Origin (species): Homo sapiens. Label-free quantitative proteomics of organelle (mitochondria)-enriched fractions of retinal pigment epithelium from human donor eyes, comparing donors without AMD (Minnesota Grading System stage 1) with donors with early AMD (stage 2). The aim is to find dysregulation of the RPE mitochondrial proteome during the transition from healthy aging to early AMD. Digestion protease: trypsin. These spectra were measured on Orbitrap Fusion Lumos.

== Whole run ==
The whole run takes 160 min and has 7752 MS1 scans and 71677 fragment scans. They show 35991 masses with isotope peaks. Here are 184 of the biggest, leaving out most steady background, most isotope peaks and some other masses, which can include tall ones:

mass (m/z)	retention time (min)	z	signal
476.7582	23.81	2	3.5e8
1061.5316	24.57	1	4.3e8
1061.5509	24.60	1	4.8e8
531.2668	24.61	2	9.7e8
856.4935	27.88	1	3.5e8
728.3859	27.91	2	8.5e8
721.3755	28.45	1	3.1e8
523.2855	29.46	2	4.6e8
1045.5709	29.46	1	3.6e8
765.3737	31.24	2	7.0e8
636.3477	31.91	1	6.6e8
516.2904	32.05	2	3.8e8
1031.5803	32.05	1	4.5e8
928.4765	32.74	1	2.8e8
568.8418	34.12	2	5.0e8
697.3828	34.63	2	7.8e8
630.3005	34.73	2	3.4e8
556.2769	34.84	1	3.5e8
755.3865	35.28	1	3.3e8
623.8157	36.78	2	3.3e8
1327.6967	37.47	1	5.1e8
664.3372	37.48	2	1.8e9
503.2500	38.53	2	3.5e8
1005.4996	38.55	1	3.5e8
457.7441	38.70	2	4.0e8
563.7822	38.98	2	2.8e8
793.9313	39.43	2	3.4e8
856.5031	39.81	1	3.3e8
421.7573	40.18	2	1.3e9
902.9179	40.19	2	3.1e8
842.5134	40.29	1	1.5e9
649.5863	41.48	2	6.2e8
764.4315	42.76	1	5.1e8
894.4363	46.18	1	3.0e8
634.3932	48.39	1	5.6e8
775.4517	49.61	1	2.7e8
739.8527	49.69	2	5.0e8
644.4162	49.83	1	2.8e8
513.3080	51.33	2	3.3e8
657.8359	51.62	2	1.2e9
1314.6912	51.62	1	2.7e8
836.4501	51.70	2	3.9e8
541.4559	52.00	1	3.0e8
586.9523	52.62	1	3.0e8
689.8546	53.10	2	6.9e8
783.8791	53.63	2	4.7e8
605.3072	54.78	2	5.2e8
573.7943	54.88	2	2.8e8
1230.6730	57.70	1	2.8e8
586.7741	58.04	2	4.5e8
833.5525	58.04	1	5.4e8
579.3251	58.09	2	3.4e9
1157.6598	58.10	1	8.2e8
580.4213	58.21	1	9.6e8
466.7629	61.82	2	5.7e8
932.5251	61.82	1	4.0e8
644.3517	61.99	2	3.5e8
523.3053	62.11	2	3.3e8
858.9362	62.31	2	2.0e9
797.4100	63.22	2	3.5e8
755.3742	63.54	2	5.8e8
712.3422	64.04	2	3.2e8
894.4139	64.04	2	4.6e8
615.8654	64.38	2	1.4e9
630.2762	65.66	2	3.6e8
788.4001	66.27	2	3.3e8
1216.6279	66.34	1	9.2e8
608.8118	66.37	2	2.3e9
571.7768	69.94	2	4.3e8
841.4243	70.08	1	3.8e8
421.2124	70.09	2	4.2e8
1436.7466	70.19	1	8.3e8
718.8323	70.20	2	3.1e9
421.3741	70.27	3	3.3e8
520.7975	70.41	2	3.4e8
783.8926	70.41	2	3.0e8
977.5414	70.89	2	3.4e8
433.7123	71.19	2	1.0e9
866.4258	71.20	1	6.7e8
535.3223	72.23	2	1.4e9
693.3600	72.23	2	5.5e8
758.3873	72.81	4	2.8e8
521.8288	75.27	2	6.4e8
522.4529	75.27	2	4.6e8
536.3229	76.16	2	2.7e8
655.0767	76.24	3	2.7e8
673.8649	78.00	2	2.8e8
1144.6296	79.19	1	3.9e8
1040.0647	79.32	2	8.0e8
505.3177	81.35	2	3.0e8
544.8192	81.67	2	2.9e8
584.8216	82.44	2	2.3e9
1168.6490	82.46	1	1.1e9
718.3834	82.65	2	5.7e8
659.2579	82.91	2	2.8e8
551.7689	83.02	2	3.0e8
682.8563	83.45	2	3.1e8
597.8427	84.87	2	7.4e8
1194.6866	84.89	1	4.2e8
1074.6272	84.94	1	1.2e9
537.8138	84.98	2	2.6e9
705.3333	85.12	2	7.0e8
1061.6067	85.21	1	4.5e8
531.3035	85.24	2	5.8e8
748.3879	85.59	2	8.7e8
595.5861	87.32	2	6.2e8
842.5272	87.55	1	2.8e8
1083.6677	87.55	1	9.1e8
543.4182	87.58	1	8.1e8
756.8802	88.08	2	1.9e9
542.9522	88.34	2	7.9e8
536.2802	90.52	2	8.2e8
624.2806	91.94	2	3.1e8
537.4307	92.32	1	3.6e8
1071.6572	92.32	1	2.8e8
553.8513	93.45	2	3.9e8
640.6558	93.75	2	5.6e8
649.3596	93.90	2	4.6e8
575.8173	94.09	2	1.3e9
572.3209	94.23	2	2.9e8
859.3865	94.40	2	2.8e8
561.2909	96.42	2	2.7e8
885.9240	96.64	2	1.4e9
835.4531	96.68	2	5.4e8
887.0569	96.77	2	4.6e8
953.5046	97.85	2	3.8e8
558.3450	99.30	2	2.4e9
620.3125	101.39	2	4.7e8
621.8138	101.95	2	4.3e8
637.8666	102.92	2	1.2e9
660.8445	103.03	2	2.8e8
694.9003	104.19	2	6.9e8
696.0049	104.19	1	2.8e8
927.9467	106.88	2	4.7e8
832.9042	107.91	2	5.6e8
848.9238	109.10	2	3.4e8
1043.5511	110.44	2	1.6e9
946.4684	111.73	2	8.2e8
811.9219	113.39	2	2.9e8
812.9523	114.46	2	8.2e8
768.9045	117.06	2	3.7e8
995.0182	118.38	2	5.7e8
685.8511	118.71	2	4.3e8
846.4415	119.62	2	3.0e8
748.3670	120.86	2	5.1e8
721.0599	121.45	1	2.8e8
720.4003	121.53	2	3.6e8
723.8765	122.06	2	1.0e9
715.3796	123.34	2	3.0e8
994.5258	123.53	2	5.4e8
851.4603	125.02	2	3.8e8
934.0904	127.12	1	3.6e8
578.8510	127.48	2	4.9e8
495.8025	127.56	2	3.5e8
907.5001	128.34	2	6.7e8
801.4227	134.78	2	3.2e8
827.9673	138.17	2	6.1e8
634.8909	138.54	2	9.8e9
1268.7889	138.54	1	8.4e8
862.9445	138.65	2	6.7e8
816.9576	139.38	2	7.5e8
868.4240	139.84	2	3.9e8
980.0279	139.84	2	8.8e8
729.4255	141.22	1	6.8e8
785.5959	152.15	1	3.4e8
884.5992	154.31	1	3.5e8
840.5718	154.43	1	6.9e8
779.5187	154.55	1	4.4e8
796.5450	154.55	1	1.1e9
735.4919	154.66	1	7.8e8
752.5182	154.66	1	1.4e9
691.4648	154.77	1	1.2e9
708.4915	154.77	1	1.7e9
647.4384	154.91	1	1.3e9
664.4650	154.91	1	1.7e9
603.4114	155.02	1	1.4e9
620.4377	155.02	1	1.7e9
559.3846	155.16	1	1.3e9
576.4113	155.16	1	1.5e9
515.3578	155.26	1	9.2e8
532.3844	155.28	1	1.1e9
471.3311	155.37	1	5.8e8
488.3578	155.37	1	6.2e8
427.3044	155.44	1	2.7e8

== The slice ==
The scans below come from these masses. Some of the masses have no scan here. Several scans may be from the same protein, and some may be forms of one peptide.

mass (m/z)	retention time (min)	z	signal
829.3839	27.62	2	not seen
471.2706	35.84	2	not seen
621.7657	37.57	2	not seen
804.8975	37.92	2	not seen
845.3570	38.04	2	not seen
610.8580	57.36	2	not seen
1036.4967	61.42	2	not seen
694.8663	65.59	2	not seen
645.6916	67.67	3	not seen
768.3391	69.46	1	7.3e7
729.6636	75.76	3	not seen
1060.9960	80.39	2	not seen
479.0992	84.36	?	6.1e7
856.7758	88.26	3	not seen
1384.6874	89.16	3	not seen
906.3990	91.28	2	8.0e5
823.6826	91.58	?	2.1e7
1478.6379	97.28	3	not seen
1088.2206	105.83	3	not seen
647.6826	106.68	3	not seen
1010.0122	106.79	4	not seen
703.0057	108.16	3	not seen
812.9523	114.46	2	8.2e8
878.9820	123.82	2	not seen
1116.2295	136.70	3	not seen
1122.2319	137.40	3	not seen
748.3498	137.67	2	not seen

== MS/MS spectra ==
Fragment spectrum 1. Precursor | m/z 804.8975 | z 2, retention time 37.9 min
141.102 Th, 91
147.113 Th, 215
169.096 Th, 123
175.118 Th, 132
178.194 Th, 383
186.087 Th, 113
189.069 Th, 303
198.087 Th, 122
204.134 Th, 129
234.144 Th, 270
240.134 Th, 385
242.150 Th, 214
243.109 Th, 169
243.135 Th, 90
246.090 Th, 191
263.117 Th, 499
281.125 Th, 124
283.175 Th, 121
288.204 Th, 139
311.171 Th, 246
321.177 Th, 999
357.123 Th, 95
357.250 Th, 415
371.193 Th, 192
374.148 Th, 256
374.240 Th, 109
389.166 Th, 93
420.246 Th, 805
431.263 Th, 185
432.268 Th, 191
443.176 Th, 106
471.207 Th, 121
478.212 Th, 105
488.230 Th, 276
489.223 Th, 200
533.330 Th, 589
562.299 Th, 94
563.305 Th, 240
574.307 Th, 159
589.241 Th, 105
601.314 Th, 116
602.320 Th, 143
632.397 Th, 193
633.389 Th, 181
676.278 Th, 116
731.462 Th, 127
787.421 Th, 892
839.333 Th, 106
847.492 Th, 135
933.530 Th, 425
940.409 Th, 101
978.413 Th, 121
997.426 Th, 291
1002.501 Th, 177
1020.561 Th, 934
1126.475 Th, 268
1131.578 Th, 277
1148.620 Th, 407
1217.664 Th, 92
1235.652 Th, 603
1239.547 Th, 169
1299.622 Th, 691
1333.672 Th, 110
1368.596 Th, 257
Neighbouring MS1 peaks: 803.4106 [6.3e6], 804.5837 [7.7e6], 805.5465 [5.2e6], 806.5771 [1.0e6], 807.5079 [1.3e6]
First choice: MGGQSQSSDVVIVSSK (99%)
Protein: Protein OS-9 (OS9, Q13438)
Annotation:
147.11: y1
186.09: int. GQ
189.07: b2
234.14: y2
243.11: int. GGQ
246.09: b3
321.18: y3
357.12: b4-NH3
374.15: b4
389.17: int. SSDV
420.25: y4
443.18: b5-H2O
533.33: y5
589.24: b6
632.40: y6
676.28: b7
731.46: y7
933.53: y9
1020.56: y10
1131.58: y11-NH3
1148.62: y11
1235.65: y12

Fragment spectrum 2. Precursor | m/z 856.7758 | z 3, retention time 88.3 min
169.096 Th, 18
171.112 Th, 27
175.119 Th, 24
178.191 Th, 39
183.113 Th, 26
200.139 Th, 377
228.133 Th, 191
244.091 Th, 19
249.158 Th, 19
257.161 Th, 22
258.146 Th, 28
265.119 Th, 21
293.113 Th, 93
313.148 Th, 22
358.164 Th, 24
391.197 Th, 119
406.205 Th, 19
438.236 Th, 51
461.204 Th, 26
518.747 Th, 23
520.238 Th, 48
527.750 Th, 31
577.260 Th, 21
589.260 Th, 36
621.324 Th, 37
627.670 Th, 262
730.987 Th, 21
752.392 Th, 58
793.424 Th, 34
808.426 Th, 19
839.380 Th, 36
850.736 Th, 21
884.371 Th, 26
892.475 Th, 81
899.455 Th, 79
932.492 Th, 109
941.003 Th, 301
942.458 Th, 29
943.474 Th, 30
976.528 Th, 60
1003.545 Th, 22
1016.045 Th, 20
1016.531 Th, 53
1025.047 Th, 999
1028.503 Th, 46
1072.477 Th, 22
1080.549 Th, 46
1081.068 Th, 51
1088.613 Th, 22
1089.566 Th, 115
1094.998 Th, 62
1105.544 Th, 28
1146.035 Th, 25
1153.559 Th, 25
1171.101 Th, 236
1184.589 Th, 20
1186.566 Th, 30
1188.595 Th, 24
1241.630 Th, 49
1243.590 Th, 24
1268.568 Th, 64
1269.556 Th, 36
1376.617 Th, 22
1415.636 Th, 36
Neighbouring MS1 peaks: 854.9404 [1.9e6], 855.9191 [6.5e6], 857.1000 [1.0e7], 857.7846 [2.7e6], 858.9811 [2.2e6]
First choice: NIYEPAPPTGPTQRPLETLGNFR (90%)
Protein: F-box only protein 50 (NCCRP1, Q6ZVX7)
Annotation:
169.10: int. PA
171.11: int. LG
175.12: y1
200.14: a2
228.13: b2
265.12: int. YE-CO
293.11: int. YE
391.20: b3
461.20: int. YEPA
520.24: b4
793.42: y14++
892.48: y16++
932.49: y8-NH3
941.00: y17++
976.53: y18++
1016.05: y19-H2O++
1016.53: y19-NH3++
1025.05: y19++
1089.57: y20++
1171.10: y21++
1188.60: b22-H2O++

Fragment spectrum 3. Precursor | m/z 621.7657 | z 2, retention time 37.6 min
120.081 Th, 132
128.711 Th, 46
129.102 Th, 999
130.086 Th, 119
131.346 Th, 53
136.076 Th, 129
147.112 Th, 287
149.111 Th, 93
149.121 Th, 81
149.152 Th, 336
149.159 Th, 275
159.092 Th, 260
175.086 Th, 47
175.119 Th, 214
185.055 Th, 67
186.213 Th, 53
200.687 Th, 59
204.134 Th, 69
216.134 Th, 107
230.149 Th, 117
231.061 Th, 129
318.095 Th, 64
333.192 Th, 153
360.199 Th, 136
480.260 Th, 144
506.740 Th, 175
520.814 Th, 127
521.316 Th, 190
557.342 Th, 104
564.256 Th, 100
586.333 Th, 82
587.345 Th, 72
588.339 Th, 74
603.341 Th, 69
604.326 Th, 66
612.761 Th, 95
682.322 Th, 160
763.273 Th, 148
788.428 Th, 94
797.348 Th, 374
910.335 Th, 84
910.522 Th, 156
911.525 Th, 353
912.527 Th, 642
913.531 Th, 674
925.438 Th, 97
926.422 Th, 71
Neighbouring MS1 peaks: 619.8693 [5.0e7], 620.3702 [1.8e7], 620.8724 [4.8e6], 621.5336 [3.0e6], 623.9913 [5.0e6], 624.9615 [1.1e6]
First choice: DDSKDSDFWK (99%)
Protein: Protein OS-9 (OS9, Q13438)
Annotation:
120.08: Imm-F
129.10: y1-H2O
130.09: y1-NH3
147.11: y1
159.09: Imm-W
231.06: b2
318.10: b3
333.19: y2
480.26: y3
506.74: y8++
564.26: y9++
612.76: prec-H2O++
682.32: y5
763.27: b7
797.35: y6
910.34: b8
925.44: y7

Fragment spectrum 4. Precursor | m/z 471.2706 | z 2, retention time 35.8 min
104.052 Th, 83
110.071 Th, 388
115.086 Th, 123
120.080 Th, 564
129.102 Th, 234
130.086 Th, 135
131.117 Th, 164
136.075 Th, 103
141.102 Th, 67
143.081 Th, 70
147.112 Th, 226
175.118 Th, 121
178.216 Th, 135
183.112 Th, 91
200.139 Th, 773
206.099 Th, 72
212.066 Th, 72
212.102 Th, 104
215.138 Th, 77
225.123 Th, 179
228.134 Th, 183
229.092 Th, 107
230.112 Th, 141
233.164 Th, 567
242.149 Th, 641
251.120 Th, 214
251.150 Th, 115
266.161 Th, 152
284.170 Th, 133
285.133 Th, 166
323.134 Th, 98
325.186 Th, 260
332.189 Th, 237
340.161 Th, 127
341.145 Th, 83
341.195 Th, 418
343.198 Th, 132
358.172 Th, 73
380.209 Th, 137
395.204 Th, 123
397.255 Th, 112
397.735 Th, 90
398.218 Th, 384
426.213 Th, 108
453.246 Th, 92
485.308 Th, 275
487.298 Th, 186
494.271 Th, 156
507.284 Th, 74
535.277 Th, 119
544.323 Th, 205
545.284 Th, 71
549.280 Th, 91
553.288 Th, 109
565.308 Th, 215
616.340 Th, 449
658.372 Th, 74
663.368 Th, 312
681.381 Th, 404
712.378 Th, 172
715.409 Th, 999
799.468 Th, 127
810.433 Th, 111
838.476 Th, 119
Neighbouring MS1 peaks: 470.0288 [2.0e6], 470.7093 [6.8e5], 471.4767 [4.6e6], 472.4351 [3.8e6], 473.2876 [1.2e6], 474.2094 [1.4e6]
First choice: FIHFLHK (99%)
Protein: F-box only protein 50 (NCCRP1, Q6ZVX7)
Annotation:
110.07: Imm-H
120.08: Imm-F
129.10: y1-H2O
130.09: y1-NH3
147.11: y1
233.16: a2
266.16: y2-H2O
284.17: y2
341.20: y5++
380.21: b3-H2O
397.26: y3
397.74: y6++
398.22: b3
535.28: int. HFLH
544.32: y4
545.28: b4
658.37: b5
681.38: y5
Looks chimeric with: NNFAVGYR/2 at m/z 470.73, with y1 175.12, b2 229.09, y3 395.20, y4 494.27, y5 565.31, y6 712.38

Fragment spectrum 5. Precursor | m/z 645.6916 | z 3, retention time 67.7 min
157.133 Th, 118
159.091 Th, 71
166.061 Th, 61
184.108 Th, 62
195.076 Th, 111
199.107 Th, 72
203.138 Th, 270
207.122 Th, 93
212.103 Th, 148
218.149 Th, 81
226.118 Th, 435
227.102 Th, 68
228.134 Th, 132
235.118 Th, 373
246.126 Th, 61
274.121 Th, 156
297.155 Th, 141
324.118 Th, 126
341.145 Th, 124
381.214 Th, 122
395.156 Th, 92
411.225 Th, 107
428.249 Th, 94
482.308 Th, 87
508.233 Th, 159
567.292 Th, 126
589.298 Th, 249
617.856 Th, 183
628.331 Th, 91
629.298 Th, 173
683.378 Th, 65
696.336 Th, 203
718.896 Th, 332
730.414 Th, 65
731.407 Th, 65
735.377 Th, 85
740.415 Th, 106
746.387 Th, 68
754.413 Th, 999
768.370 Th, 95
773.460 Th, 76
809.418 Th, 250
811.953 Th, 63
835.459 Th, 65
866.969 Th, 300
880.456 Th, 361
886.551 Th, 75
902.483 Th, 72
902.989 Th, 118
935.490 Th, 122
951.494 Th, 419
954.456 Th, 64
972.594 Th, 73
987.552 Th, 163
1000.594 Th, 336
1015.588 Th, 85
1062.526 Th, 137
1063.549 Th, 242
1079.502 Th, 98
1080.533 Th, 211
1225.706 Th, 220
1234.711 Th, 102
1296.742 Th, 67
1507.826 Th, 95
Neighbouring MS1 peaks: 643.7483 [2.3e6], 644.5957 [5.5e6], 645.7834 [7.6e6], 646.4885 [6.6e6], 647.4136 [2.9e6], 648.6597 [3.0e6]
First choice: LC[+57.0215]PHPLLRPPPSAAPQAI (99%)
Protein: Protein OS-9 (OS9, Q13438)
Annotation:
203.14: y2
246.13: a2
274.12: b2
297.16: int. APQ
411.23: y4-NH3
428.25: y4
508.23: b4
683.38: b12++
718.90: b13++
754.41: y8
866.97: b16++
902.48: b17++
902.99: y17-NH3++
987.55: b8
1507.83: b14

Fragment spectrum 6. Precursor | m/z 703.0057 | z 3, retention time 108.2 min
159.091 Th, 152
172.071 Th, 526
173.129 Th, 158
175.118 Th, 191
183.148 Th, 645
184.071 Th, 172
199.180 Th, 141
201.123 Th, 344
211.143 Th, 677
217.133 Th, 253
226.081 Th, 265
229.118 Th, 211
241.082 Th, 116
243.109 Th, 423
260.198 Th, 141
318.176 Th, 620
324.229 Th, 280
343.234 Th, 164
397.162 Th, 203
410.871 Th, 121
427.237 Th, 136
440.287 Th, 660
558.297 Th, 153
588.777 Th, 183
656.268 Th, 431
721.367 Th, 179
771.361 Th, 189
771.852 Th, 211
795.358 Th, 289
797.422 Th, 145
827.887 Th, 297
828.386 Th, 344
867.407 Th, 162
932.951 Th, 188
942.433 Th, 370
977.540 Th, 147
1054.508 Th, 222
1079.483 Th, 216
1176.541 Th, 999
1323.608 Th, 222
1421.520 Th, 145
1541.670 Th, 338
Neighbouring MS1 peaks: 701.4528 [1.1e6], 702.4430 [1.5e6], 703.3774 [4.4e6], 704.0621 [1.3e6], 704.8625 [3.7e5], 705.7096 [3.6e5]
First choice: NGAPIIMSFPHFYQADE[+14.0157]R (90%)
Protein: Lysosome membrane protein 2 (SCARB2, Q14108)
Annotation:
172.07: b2
175.12: y1
183.15: int. PI-CO
211.14: int. PI
226.08: b3-NH3
243.11: b3
318.18: y2
324.23: int. PII
588.78: y9++
795.36: y6
827.89: y13++
828.39: y13++ 13C
932.95: y15++
942.43: y7
1079.48: y8
1176.54: y9
1323.61: y10
1541.67: y12

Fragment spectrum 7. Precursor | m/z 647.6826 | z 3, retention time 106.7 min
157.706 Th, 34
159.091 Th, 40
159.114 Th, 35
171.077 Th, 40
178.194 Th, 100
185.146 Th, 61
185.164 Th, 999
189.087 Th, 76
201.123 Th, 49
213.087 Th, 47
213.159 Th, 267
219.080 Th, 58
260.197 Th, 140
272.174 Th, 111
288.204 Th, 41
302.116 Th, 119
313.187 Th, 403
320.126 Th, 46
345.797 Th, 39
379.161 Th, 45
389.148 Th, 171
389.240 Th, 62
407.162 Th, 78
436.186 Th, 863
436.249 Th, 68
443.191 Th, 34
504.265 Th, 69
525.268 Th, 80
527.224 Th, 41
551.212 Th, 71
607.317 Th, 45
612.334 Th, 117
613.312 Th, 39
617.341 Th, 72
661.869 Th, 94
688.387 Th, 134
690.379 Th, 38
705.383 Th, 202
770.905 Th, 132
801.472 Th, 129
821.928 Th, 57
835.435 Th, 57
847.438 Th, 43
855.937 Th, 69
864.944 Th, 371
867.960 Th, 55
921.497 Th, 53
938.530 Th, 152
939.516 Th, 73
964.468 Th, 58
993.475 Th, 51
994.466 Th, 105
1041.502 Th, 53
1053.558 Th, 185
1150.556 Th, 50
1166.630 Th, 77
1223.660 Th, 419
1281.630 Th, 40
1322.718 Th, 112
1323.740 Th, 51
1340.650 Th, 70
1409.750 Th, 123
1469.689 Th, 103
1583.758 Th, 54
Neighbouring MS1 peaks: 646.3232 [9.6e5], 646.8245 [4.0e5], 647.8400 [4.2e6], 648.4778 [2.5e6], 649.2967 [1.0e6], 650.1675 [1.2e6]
First choice: VISTMSVGIDHLALDEIK (99%)
Protein: Glyoxylate reductase/hydroxypyruvate reductase (GRHPR, Q9UBQ7)
Annotation:
171.08: int. ST-H2O
185.16: a2
189.09: int. ST
201.12: int. IS
213.16: b2
219.08: int. MS
260.20: y2
302.12: int. STM-H2O
320.13: int. STM
389.24: y3
407.16: int. STMS
504.27: y4
612.33: y11++
661.87: y12++
688.39: y6
705.38: y13++
770.91: y14++
801.47: y7
855.94: y16-H2O++
864.94: y16++
938.53: y8
1053.56: y9
1166.63: y10
1223.66: y11
1322.72: y12
1409.75: y13

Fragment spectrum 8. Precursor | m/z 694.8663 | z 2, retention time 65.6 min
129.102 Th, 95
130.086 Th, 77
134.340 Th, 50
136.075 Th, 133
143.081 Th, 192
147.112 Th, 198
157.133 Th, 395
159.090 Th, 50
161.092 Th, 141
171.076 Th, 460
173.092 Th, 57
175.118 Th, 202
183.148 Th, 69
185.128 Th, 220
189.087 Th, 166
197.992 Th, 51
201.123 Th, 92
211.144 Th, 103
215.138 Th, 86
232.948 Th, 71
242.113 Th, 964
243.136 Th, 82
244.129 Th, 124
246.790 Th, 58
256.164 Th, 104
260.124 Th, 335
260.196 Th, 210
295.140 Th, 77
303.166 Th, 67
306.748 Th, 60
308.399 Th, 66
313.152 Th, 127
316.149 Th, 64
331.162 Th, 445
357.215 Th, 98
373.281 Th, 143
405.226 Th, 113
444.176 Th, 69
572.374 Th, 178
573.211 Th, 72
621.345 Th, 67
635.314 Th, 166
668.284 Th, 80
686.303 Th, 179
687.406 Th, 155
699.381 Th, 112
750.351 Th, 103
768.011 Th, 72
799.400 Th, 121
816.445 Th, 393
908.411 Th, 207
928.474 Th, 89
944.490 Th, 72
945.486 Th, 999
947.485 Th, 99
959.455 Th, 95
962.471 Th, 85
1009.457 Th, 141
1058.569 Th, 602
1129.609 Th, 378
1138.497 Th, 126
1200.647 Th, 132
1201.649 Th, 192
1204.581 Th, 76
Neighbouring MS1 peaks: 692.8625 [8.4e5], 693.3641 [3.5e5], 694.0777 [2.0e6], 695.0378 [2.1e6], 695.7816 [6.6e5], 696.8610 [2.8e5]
First choice: STAALEEDAQILK (99%)
Protein: Rho guanine nucleotide exchange factor 7 (ARHGEF7, Q14155) (or a close relative)
Annotation:
129.10: y1-H2O
130.09: y1-NH3
143.08: int. AA
147.11: y1
157.13: int. AL-CO
161.09: a2
171.08: b2-H2O
173.09: int. TA
185.13: int. AL
189.09: b2
215.14: int. LE-CO
242.11: b3-H2O
243.14: int. LE
244.13: int. TAA
256.16: int. AAL
260.12: b3
260.20: y2
303.17: a4
313.15: b4-H2O
331.16: b4
357.22: int. TAAL
373.28: y3
444.18: int. EDAQ
572.37: y5
687.41: y6
816.45: y7
945.49: y8
1058.57: y9
1129.61: y10
1200.65: y11
1201.65: y11 13C

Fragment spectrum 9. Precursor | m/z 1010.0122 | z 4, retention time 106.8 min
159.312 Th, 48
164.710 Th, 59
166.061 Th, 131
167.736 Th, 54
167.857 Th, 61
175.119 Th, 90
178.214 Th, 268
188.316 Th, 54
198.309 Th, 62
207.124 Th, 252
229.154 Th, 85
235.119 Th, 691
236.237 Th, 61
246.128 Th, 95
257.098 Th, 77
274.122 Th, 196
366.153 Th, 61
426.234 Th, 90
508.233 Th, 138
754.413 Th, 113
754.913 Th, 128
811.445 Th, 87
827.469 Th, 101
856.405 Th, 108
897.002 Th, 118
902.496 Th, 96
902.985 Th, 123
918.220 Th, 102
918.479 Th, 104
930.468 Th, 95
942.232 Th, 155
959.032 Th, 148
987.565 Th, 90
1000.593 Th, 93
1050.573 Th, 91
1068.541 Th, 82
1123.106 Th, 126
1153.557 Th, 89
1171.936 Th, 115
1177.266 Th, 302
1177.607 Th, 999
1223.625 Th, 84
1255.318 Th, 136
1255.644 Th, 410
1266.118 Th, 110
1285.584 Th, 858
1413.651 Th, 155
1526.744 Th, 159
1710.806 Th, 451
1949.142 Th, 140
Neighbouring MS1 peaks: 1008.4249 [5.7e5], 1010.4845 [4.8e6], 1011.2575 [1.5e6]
Against scan 5, the neutral mass is about 2101.97 Da heavier. Recurring here: that scan's b2, b4, b8 and b17++.
First choice: LC[+57.0215]PHPLLRPPPSAAPQAILC[+57.0215]HPSLQPEEYMAYVQR (90%)
Protein: Protein OS-9 (OS9, Q13438)
Annotation:
175.12: y1
246.13: a2
274.12: b2
426.23: int. PSLQ
508.23: b4
754.41: b14++
754.91: b14++ 13C
902.50: b17++
930.47: y7
959.03: b18++
987.57: b8
1177.27: y31+++
1177.61: y31+++ 13C
1255.32: y33+++
1255.64: y33+++ 13C
1285.58: y10
1413.65: y11
1526.74: y12
1710.81: y14

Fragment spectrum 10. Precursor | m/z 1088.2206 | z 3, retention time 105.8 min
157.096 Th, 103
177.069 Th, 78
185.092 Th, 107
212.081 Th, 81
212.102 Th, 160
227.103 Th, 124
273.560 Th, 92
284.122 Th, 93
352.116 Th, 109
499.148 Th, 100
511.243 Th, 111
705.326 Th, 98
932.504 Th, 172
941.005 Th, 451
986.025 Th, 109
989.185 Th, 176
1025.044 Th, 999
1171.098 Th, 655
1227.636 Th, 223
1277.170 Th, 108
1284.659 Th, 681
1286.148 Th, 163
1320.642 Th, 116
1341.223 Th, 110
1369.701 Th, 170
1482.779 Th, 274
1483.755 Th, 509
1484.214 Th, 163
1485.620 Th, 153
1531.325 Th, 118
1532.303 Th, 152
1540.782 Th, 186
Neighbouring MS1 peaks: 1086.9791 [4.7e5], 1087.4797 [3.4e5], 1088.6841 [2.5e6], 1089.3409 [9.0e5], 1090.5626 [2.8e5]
Relative to scan 2, the neutral mass is about 694.33 Da heavier. The peaks in common include that scan's y17++, y19++ and y21++.
First choice: SPNPEGINIYEPAPPTGPTQRPLETLGNFR (90%)
Protein: F-box only protein 50 (NCCRP1, Q6ZVX7)
Annotation:
157.10: a2
185.09: b2
212.10: int. PN
227.10: int. PE
284.12: int. PEG
932.50: y17-NH3++
941.01: y17++
1025.04: y19++
1171.10: y21++
1227.64: y22++
1284.66: y23++
1320.64: b25-NH3++
1341.22: y24++
1369.70: y25++
1482.78: y27++

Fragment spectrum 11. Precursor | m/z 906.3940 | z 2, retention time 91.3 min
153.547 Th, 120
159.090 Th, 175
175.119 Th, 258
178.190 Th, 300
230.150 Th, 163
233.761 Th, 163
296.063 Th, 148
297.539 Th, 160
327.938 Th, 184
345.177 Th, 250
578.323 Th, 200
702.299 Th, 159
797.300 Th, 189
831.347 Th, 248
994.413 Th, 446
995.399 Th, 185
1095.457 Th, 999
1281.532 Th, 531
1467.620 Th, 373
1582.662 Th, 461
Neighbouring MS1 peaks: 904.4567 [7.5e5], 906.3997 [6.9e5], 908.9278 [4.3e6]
First choice: TKDWWTYEFC[+57.0215]YGR (99%)
Protein: Protein OS-9 (OS9, Q13438)
Annotation:
159.09: Imm-W
175.12: y1
230.15: b2
345.18: b3
702.30: y5
831.35: y6
994.41: y7
1095.46: y8
1281.53: y9
1467.62: y10
1582.66: y11

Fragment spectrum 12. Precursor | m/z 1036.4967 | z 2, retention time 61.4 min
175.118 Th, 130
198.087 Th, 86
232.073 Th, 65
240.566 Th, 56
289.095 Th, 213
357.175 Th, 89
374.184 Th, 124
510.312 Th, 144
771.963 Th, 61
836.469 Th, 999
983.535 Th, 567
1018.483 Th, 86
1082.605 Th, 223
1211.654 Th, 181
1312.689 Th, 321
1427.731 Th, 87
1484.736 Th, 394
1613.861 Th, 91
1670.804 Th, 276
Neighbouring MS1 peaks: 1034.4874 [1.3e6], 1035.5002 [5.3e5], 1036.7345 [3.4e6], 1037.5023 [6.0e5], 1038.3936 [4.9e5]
First choice: AC[+57.0215]GLGEGDTEVFPTQHVVR (99%)
Protein: Non-lysosomal glucosylceramidase (GBA2, Q9HCG7)
Annotation:
175.12: y1
232.07: b2
289.10: b3
357.18: int. GLGE
510.31: y4
836.47: y7
983.54: y8
1082.61: y9
1211.65: y10
1312.69: y11
1427.73: y12
1484.74: y13
1670.80: y15

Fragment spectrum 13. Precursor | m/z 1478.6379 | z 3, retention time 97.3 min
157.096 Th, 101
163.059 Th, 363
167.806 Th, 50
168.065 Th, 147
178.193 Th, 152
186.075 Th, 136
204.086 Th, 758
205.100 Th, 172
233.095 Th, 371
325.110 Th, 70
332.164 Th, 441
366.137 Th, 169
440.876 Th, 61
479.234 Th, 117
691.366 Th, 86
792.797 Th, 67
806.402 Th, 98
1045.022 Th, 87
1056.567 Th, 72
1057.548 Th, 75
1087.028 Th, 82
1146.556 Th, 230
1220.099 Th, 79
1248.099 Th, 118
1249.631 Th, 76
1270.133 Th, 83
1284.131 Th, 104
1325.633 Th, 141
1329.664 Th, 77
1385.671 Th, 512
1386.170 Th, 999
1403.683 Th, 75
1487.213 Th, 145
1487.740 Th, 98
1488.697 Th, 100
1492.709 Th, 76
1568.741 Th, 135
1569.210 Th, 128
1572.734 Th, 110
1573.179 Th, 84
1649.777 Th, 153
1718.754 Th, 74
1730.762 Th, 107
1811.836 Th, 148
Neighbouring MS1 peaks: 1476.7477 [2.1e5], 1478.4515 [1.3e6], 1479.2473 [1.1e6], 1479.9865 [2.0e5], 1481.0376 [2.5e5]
First choice: TMVFPVMYLN[+1864.6342]ESVHIDKETASR isolated at M+2 (90%)
Protein: Lysosome membrane protein 2 (SCARB2, Q14108)
Annotation:
168.07: HexNAc-2H2O
186.08: HexNAc-H2O
204.09: HexNAc
205.10: a2
233.10: b2
332.16: b3
366.14: HexHexNAc
479.23: b4
691.37: y6
806.40: b7
1045.02: y18++
1284.13: Y0++
1325.63: b11
1385.67: Y1++
1386.17: Y1++ 13C
1487.21: Y2++

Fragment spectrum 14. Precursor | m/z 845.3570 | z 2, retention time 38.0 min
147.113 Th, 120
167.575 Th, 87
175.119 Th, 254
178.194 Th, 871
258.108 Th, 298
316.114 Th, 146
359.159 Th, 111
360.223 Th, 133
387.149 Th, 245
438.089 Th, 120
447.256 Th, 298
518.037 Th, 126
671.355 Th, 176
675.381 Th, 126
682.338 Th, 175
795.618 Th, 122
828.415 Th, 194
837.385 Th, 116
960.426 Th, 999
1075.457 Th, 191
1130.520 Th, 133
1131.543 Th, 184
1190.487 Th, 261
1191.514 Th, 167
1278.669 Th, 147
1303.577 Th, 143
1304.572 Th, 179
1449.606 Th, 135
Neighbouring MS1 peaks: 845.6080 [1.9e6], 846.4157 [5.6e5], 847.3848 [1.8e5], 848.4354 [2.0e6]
First choice: ADAELDDPESEDVER (90%)
Protein: Voltage-dependent calcium channel subunit alpha-2/delta-2 (CACNA2D2, Q9NY47)
Annotation:
175.12: y1
258.11: b3
316.11: int. DAE
359.16: a4
387.15: b4
960.43: y8
1075.46: y9
1190.49: y10
1303.58: y11
1304.57: y11 13C

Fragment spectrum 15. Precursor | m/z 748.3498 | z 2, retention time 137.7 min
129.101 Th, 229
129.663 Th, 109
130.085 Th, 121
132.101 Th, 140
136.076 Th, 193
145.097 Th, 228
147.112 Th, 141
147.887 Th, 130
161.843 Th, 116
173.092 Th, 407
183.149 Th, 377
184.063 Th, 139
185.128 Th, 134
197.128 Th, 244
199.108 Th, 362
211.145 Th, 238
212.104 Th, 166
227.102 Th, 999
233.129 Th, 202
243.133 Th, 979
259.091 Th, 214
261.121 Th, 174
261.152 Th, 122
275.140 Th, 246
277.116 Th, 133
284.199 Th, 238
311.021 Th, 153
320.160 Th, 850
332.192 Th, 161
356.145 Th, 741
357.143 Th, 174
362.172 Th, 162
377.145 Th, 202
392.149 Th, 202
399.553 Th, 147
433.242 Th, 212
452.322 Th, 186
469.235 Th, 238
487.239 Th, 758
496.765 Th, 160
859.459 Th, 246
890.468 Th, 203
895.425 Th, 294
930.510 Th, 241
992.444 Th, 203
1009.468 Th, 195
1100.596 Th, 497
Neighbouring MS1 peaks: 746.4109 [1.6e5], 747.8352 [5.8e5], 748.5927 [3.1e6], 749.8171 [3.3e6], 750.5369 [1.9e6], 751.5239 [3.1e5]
First choice: TAFLAEDFNPEEI (99%)
Protein: Rab-like protein 3 (RABL3, Q5HYI8)
Annotation:
132.10: y1
145.10: a2
173.09: b2
243.13: y2-H2O
320.16: b3
356.15: int. PEE
377.15: int. DFN
433.24: b4
469.24: y4-H2O
487.24: y4
895.43: b8
992.44: b9-NH3
1009.47: b9

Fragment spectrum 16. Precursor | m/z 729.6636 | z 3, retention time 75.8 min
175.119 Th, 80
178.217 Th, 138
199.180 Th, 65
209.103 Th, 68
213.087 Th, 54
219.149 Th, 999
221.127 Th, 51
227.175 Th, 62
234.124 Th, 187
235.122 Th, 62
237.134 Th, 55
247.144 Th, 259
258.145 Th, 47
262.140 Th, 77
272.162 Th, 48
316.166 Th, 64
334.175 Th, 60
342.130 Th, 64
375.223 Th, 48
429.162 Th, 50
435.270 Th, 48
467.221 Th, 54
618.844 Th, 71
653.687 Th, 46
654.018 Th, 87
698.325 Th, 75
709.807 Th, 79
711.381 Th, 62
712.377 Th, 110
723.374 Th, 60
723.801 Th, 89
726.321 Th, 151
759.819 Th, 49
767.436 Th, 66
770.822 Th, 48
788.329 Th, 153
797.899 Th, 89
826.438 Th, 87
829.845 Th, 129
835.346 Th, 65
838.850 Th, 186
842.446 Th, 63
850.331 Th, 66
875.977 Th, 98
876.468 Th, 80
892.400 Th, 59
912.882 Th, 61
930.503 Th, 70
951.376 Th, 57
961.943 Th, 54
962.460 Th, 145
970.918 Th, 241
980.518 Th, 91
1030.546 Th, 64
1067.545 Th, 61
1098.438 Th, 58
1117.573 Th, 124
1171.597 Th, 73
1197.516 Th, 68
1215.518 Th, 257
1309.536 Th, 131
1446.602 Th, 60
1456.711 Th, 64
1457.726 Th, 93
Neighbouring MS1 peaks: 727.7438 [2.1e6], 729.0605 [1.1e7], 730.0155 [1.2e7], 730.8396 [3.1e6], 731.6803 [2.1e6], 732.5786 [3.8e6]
First choice: FVSAIEGMHPNQEDHETFV (90%)
Protein: Lysosome membrane protein 2 (SCARB2, Q14108)
Annotation:
219.15: a2
247.14: b2
258.15: int. VSA
316.17: b3-H2O
334.18: b3
770.82: y13++
835.35: y14++
970.92: y17++
1197.52: y10-H2O
1215.52: y10

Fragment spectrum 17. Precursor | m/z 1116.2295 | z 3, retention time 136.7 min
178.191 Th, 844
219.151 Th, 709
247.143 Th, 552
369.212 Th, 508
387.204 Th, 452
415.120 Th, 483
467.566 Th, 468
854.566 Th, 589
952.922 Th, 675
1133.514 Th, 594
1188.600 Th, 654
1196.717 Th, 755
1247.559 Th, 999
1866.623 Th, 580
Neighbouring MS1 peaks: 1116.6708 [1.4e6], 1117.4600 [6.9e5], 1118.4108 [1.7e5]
First choice: FVSAIEGMHPNQED[-18.0106]HETFVDINPLTGIILK (15%) / FVS[-18.0106]AIEGMHPNQEDHETFVDINPLTGIILK (10%) / FVSAIEGMHPNQEDHET[-18.0106]FVDINPLTGIILK (5%)
These differ only in where the modification sits.
Protein: Lysosome membrane protein 2 (SCARB2, Q14108), if the peptide is right
Annotation for the first candidate:
219.15: a2
247.14: b2
369.21: int. PLTG
387.20: b4-H2O
854.57: y8
952.92: b17++
1133.51: b20++
1196.72: y11

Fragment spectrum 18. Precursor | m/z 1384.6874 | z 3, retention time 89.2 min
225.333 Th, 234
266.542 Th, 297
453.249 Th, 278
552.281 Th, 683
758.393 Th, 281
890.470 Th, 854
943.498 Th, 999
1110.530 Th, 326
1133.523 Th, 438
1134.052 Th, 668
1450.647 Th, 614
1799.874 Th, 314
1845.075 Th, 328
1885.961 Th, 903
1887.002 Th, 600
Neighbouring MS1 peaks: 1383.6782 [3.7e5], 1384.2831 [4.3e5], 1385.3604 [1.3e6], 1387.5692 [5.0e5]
First choice: no peptide assigned

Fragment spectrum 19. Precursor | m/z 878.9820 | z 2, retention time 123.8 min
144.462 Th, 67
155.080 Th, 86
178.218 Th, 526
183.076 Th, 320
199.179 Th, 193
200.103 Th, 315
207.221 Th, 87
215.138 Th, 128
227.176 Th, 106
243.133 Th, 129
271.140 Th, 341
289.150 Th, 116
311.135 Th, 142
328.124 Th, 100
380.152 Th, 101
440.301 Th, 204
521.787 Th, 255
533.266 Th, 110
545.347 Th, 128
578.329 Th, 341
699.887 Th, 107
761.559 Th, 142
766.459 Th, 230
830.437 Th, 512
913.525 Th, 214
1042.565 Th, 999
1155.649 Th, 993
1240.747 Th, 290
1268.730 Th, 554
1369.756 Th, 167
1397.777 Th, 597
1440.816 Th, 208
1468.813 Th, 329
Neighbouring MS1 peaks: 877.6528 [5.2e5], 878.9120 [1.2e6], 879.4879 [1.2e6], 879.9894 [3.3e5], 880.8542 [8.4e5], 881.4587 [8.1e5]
First choice: GIIRPGTAFELLEAQAA (99%)
Protein: Plectin (PLEC, Q15149)
Annotation:
155.08: int. PG
199.18: int. II-CO
200.10: int. AQ
215.14: int. EL-CO
227.18: int. II
243.13: int. EL
271.14: y3-H2O
289.15: y3
440.30: b4
521.79: b10++
578.33: b11++
766.46: b8
913.53: b9
1042.57: b10
1155.65: b11
1240.75: a12
1268.73: b12
1397.78: b13
1440.82: a14
1468.81: b14

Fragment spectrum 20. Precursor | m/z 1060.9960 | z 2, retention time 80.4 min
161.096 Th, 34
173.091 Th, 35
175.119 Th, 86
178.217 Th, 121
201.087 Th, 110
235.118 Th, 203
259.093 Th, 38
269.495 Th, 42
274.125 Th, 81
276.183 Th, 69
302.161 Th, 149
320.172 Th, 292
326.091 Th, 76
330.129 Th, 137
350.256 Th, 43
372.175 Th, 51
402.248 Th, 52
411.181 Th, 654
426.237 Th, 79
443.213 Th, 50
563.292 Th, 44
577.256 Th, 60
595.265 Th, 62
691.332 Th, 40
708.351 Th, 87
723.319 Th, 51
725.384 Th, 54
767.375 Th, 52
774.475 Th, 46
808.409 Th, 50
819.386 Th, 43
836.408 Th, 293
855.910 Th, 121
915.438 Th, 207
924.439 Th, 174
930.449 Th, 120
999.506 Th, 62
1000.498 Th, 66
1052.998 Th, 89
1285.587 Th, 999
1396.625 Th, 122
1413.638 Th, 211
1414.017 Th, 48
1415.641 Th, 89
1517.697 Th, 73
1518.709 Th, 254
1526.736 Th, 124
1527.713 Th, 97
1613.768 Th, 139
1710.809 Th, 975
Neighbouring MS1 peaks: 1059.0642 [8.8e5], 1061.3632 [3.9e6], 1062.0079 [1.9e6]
Against scan 9, this peptide measures about 1916.04 Da lighter. Recurring here: that scan's b2, y1, y7, y10, y11, y12 and y14.
First choice: LC[+57.0215]HPSLQPEEYMAYVQR (99%)
Protein: Protein OS-9 (OS9, Q13438)
Annotation:
175.12: y1
235.12: int. HP
259.09: int. EE
274.13: b2
402.25: y3
411.18: b3
426.24: int. PSLQ
577.26: b5-H2O
595.27: b5
708.35: b6
808.41: a7
819.39: b7-NH3
836.41: b7
855.91: y14++
924.44: y15++
930.45: y7
1285.59: y10
1396.63: y11-NH3
1413.64: y11
1526.74: y12
1613.77: y13
1710.81: y14

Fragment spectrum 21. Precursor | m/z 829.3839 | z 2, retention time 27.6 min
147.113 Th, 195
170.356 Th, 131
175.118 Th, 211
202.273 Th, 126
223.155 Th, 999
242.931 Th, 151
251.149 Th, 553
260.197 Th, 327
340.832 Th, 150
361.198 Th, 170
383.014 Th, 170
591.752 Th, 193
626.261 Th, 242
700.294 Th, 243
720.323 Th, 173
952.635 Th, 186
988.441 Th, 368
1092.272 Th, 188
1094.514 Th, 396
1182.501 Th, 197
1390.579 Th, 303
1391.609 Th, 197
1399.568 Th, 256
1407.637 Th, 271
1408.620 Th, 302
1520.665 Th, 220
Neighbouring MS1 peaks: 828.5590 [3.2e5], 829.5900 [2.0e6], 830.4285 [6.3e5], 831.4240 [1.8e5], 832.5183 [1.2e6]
First choice: HIQQYHMEDSEIK (90%)
Protein: Protein OS-9 (OS9, Q13438)
Annotation:
147.11: y1
223.16: a2
251.15: b2
260.20: y2
361.20: b3-H2O
591.75: b9++
626.26: b10-H2O++
988.44: y8
1182.50: b9
1390.58: y11-NH3
1407.64: y11

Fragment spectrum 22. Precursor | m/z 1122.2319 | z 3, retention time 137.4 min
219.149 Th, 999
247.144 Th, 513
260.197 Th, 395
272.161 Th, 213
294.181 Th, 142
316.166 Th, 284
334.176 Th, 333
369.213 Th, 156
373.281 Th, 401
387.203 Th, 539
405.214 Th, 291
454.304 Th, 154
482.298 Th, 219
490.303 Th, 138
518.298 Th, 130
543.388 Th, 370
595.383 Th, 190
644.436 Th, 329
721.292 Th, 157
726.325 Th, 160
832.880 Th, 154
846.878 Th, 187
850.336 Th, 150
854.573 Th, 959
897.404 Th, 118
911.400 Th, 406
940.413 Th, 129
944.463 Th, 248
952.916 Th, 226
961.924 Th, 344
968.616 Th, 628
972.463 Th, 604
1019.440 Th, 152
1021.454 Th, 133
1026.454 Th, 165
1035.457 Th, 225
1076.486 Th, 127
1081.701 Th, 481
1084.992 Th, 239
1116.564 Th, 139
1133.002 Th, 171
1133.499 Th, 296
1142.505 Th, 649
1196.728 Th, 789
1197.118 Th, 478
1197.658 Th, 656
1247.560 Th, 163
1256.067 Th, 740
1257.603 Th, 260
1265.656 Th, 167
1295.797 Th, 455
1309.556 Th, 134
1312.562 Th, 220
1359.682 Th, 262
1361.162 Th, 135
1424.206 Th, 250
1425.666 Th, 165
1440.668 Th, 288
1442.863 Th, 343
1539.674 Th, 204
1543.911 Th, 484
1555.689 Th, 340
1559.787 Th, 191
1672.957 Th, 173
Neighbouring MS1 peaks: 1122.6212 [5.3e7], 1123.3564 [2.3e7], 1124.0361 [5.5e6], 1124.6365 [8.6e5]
Compared with scan 16, the neutral mass is about 1177.70 Da heavier. The peaks in common include that scan's b2 and b3. Moved by the same mass, divided by the ion's charge: that scan's y13++ to 1359.68 (y24++ here), y14++ to 1424.21 (y25++ here), y17++ to 1559.79 (y28++ here).
First choice: FVSAIEGMHPNQEDHETFVDINPLTGIILK (99%)
Protein: Lysosome membrane protein 2 (SCARB2, Q14108)
Annotation:
219.15: a2
247.14: b2
260.20: y2
272.16: int. SAI
316.17: b3-H2O
334.18: b3
369.21: int. PLTG
373.28: y3
387.20: b4-H2O
405.21: b4
482.30: int. PLTGI
490.30: a5
518.30: b5
543.39: y5
595.38: int. PLTGII
644.44: y6
721.29: int. PNQEDH
846.88: b15++
854.57: y8
911.40: b16++
944.46: a9
952.92: b17-H2O++
961.92: b17++
968.62: y9
972.46: b9
1026.45: b18-H2O++
1035.46: b18++
1076.49: b19-NH3++
1081.70: y10
1084.99: b19++
1116.56: prec-NH3+++
1133.50: b20-H2O++
1142.51: b20++
1196.73: y11
1197.12: y21++
1247.56: b22-NH3++
1256.07: b22++
1265.66: y22++
1295.80: y12
1359.68: y24++
1424.21: y25++
1440.67: b13
1442.86: y13
1543.91: y14
1555.69: b14
1559.79: y28++
1672.96: y15

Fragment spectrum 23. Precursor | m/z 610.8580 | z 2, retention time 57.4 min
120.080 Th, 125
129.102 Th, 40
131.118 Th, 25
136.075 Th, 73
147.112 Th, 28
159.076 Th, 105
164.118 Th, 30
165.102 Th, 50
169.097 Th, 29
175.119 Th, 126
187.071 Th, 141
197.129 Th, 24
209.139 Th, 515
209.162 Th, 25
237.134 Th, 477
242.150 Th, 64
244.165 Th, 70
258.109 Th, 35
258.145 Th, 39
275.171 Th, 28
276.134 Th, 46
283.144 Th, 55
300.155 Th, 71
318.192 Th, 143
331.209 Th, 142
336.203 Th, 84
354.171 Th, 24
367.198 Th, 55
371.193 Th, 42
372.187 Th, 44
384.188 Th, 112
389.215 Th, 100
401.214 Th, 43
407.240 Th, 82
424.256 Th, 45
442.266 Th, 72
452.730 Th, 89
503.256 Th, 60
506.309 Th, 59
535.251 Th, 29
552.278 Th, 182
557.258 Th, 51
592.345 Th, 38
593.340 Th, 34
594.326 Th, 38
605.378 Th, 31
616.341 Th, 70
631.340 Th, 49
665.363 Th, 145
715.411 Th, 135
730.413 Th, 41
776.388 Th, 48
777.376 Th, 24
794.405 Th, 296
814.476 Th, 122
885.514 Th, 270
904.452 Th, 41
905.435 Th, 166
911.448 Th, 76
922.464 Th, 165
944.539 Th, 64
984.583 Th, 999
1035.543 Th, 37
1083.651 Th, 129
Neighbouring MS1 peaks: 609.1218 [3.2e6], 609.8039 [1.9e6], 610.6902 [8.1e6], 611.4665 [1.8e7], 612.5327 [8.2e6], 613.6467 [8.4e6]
First choice: HVVAVVLGDVGR (99%)
Protein: Chitobiosyldiphosphodolichol beta-mannosyltransferase (ALG1, Q9BT22)
Annotation:
175.12: y1
209.14: a2
237.13: b2
318.19: b3-H2O
331.21: y3
336.20: b3
407.24: b4
503.26: y5
506.31: b5
605.38: b6
616.34: y6
715.41: y7
814.48: y8
885.51: y9
984.58: y10
1083.65: y11
Looks chimeric with: DALQEIYNQK/2 at m/z 611.31, with y1 147.11, b2 187.07, y2 275.17, b3 300.16, y3 389.22, y4 552.28, b5 557.26, y5 665.36, y6 794.41, y7 922.46, y8 1035.54

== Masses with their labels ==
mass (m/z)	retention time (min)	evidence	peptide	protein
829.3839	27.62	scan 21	HIQQYHMEDSEIK	OS9
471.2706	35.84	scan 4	FIHFLHK	NCCRP1
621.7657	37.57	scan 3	DDSKDSDFWK	OS9
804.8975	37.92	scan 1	MGGQSQSSDVVIVSSK	OS9
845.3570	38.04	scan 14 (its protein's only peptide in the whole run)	ADAELDDPESEDVER	CACNA2D2 (rests on one peptide)
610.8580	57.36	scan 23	HVVAVVLGDVGR	ALG1
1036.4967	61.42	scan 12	AC[+57.0215]GLGEGDTEVFPTQHVVR	GBA2
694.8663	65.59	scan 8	STAALEEDAQILK	ARHGEF7 (or a close relative)
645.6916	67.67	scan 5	LC[+57.0215]PHPLLRPPPSAAPQAI	OS9
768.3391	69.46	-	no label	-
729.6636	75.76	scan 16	FVSAIEGMHPNQEDHETFV	SCARB2
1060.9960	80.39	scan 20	LC[+57.0215]HPSLQPEEYMAYVQR	OS9
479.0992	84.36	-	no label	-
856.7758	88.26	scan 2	NIYEPAPPTGPTQRPLETLGNFR	NCCRP1
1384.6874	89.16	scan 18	no label	-
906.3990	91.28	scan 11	TKDWWTYEFC[+57.0215]YGR	OS9
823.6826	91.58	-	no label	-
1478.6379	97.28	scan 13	TMVFPVMYLN[+1864.6342]ESVHIDKETASR isolated at M+2	SCARB2
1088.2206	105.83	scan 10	SPNPEGINIYEPAPPTGPTQRPLETLGNFR	NCCRP1
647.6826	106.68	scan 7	VISTMSVGIDHLALDEIK	GRHPR
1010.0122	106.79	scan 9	LC[+57.0215]PHPLLRPPPSAAPQAILC[+57.0215]HPSLQPEEYMAYVQR	OS9
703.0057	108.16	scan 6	NGAPIIMSFPHFYQADE[+14.0157]R	SCARB2
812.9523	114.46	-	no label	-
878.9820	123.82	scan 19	GIIRPGTAFELLEAQAA	PLEC
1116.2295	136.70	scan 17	FVSAIEGMHPNQED[-18.0106]HETFVDINPLTGIILK (only a guess)	SCARB2, if the peptide is right
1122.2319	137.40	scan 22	FVSAIEGMHPNQEDHETFVDINPLTGIILK	SCARB2
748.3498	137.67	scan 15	TAFLAEDFNPEEI	RABL3

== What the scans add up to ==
- Scans 1, 3, 5, 9, 11, 20 and 21: 7 peptides of Protein OS-9 (OS9, Q13438). These scans cover residues 51-66, 114-139, 227-261 and 304-313 of its 667 residues.
- Scans 2, 4 and 10: 3 peptides of F-box only protein 50 (NCCRP1, Q6ZVX7). These scans cover residues 108-137 and 243-249 of its 275 residues.
- Scans 6, 13, 16 and 22: 4 peptides of Lysosome membrane protein 2 (SCARB2, Q14108). These scans cover residues 331-378 and 403-424 of its 478 residues. Scan 17 may belong here too.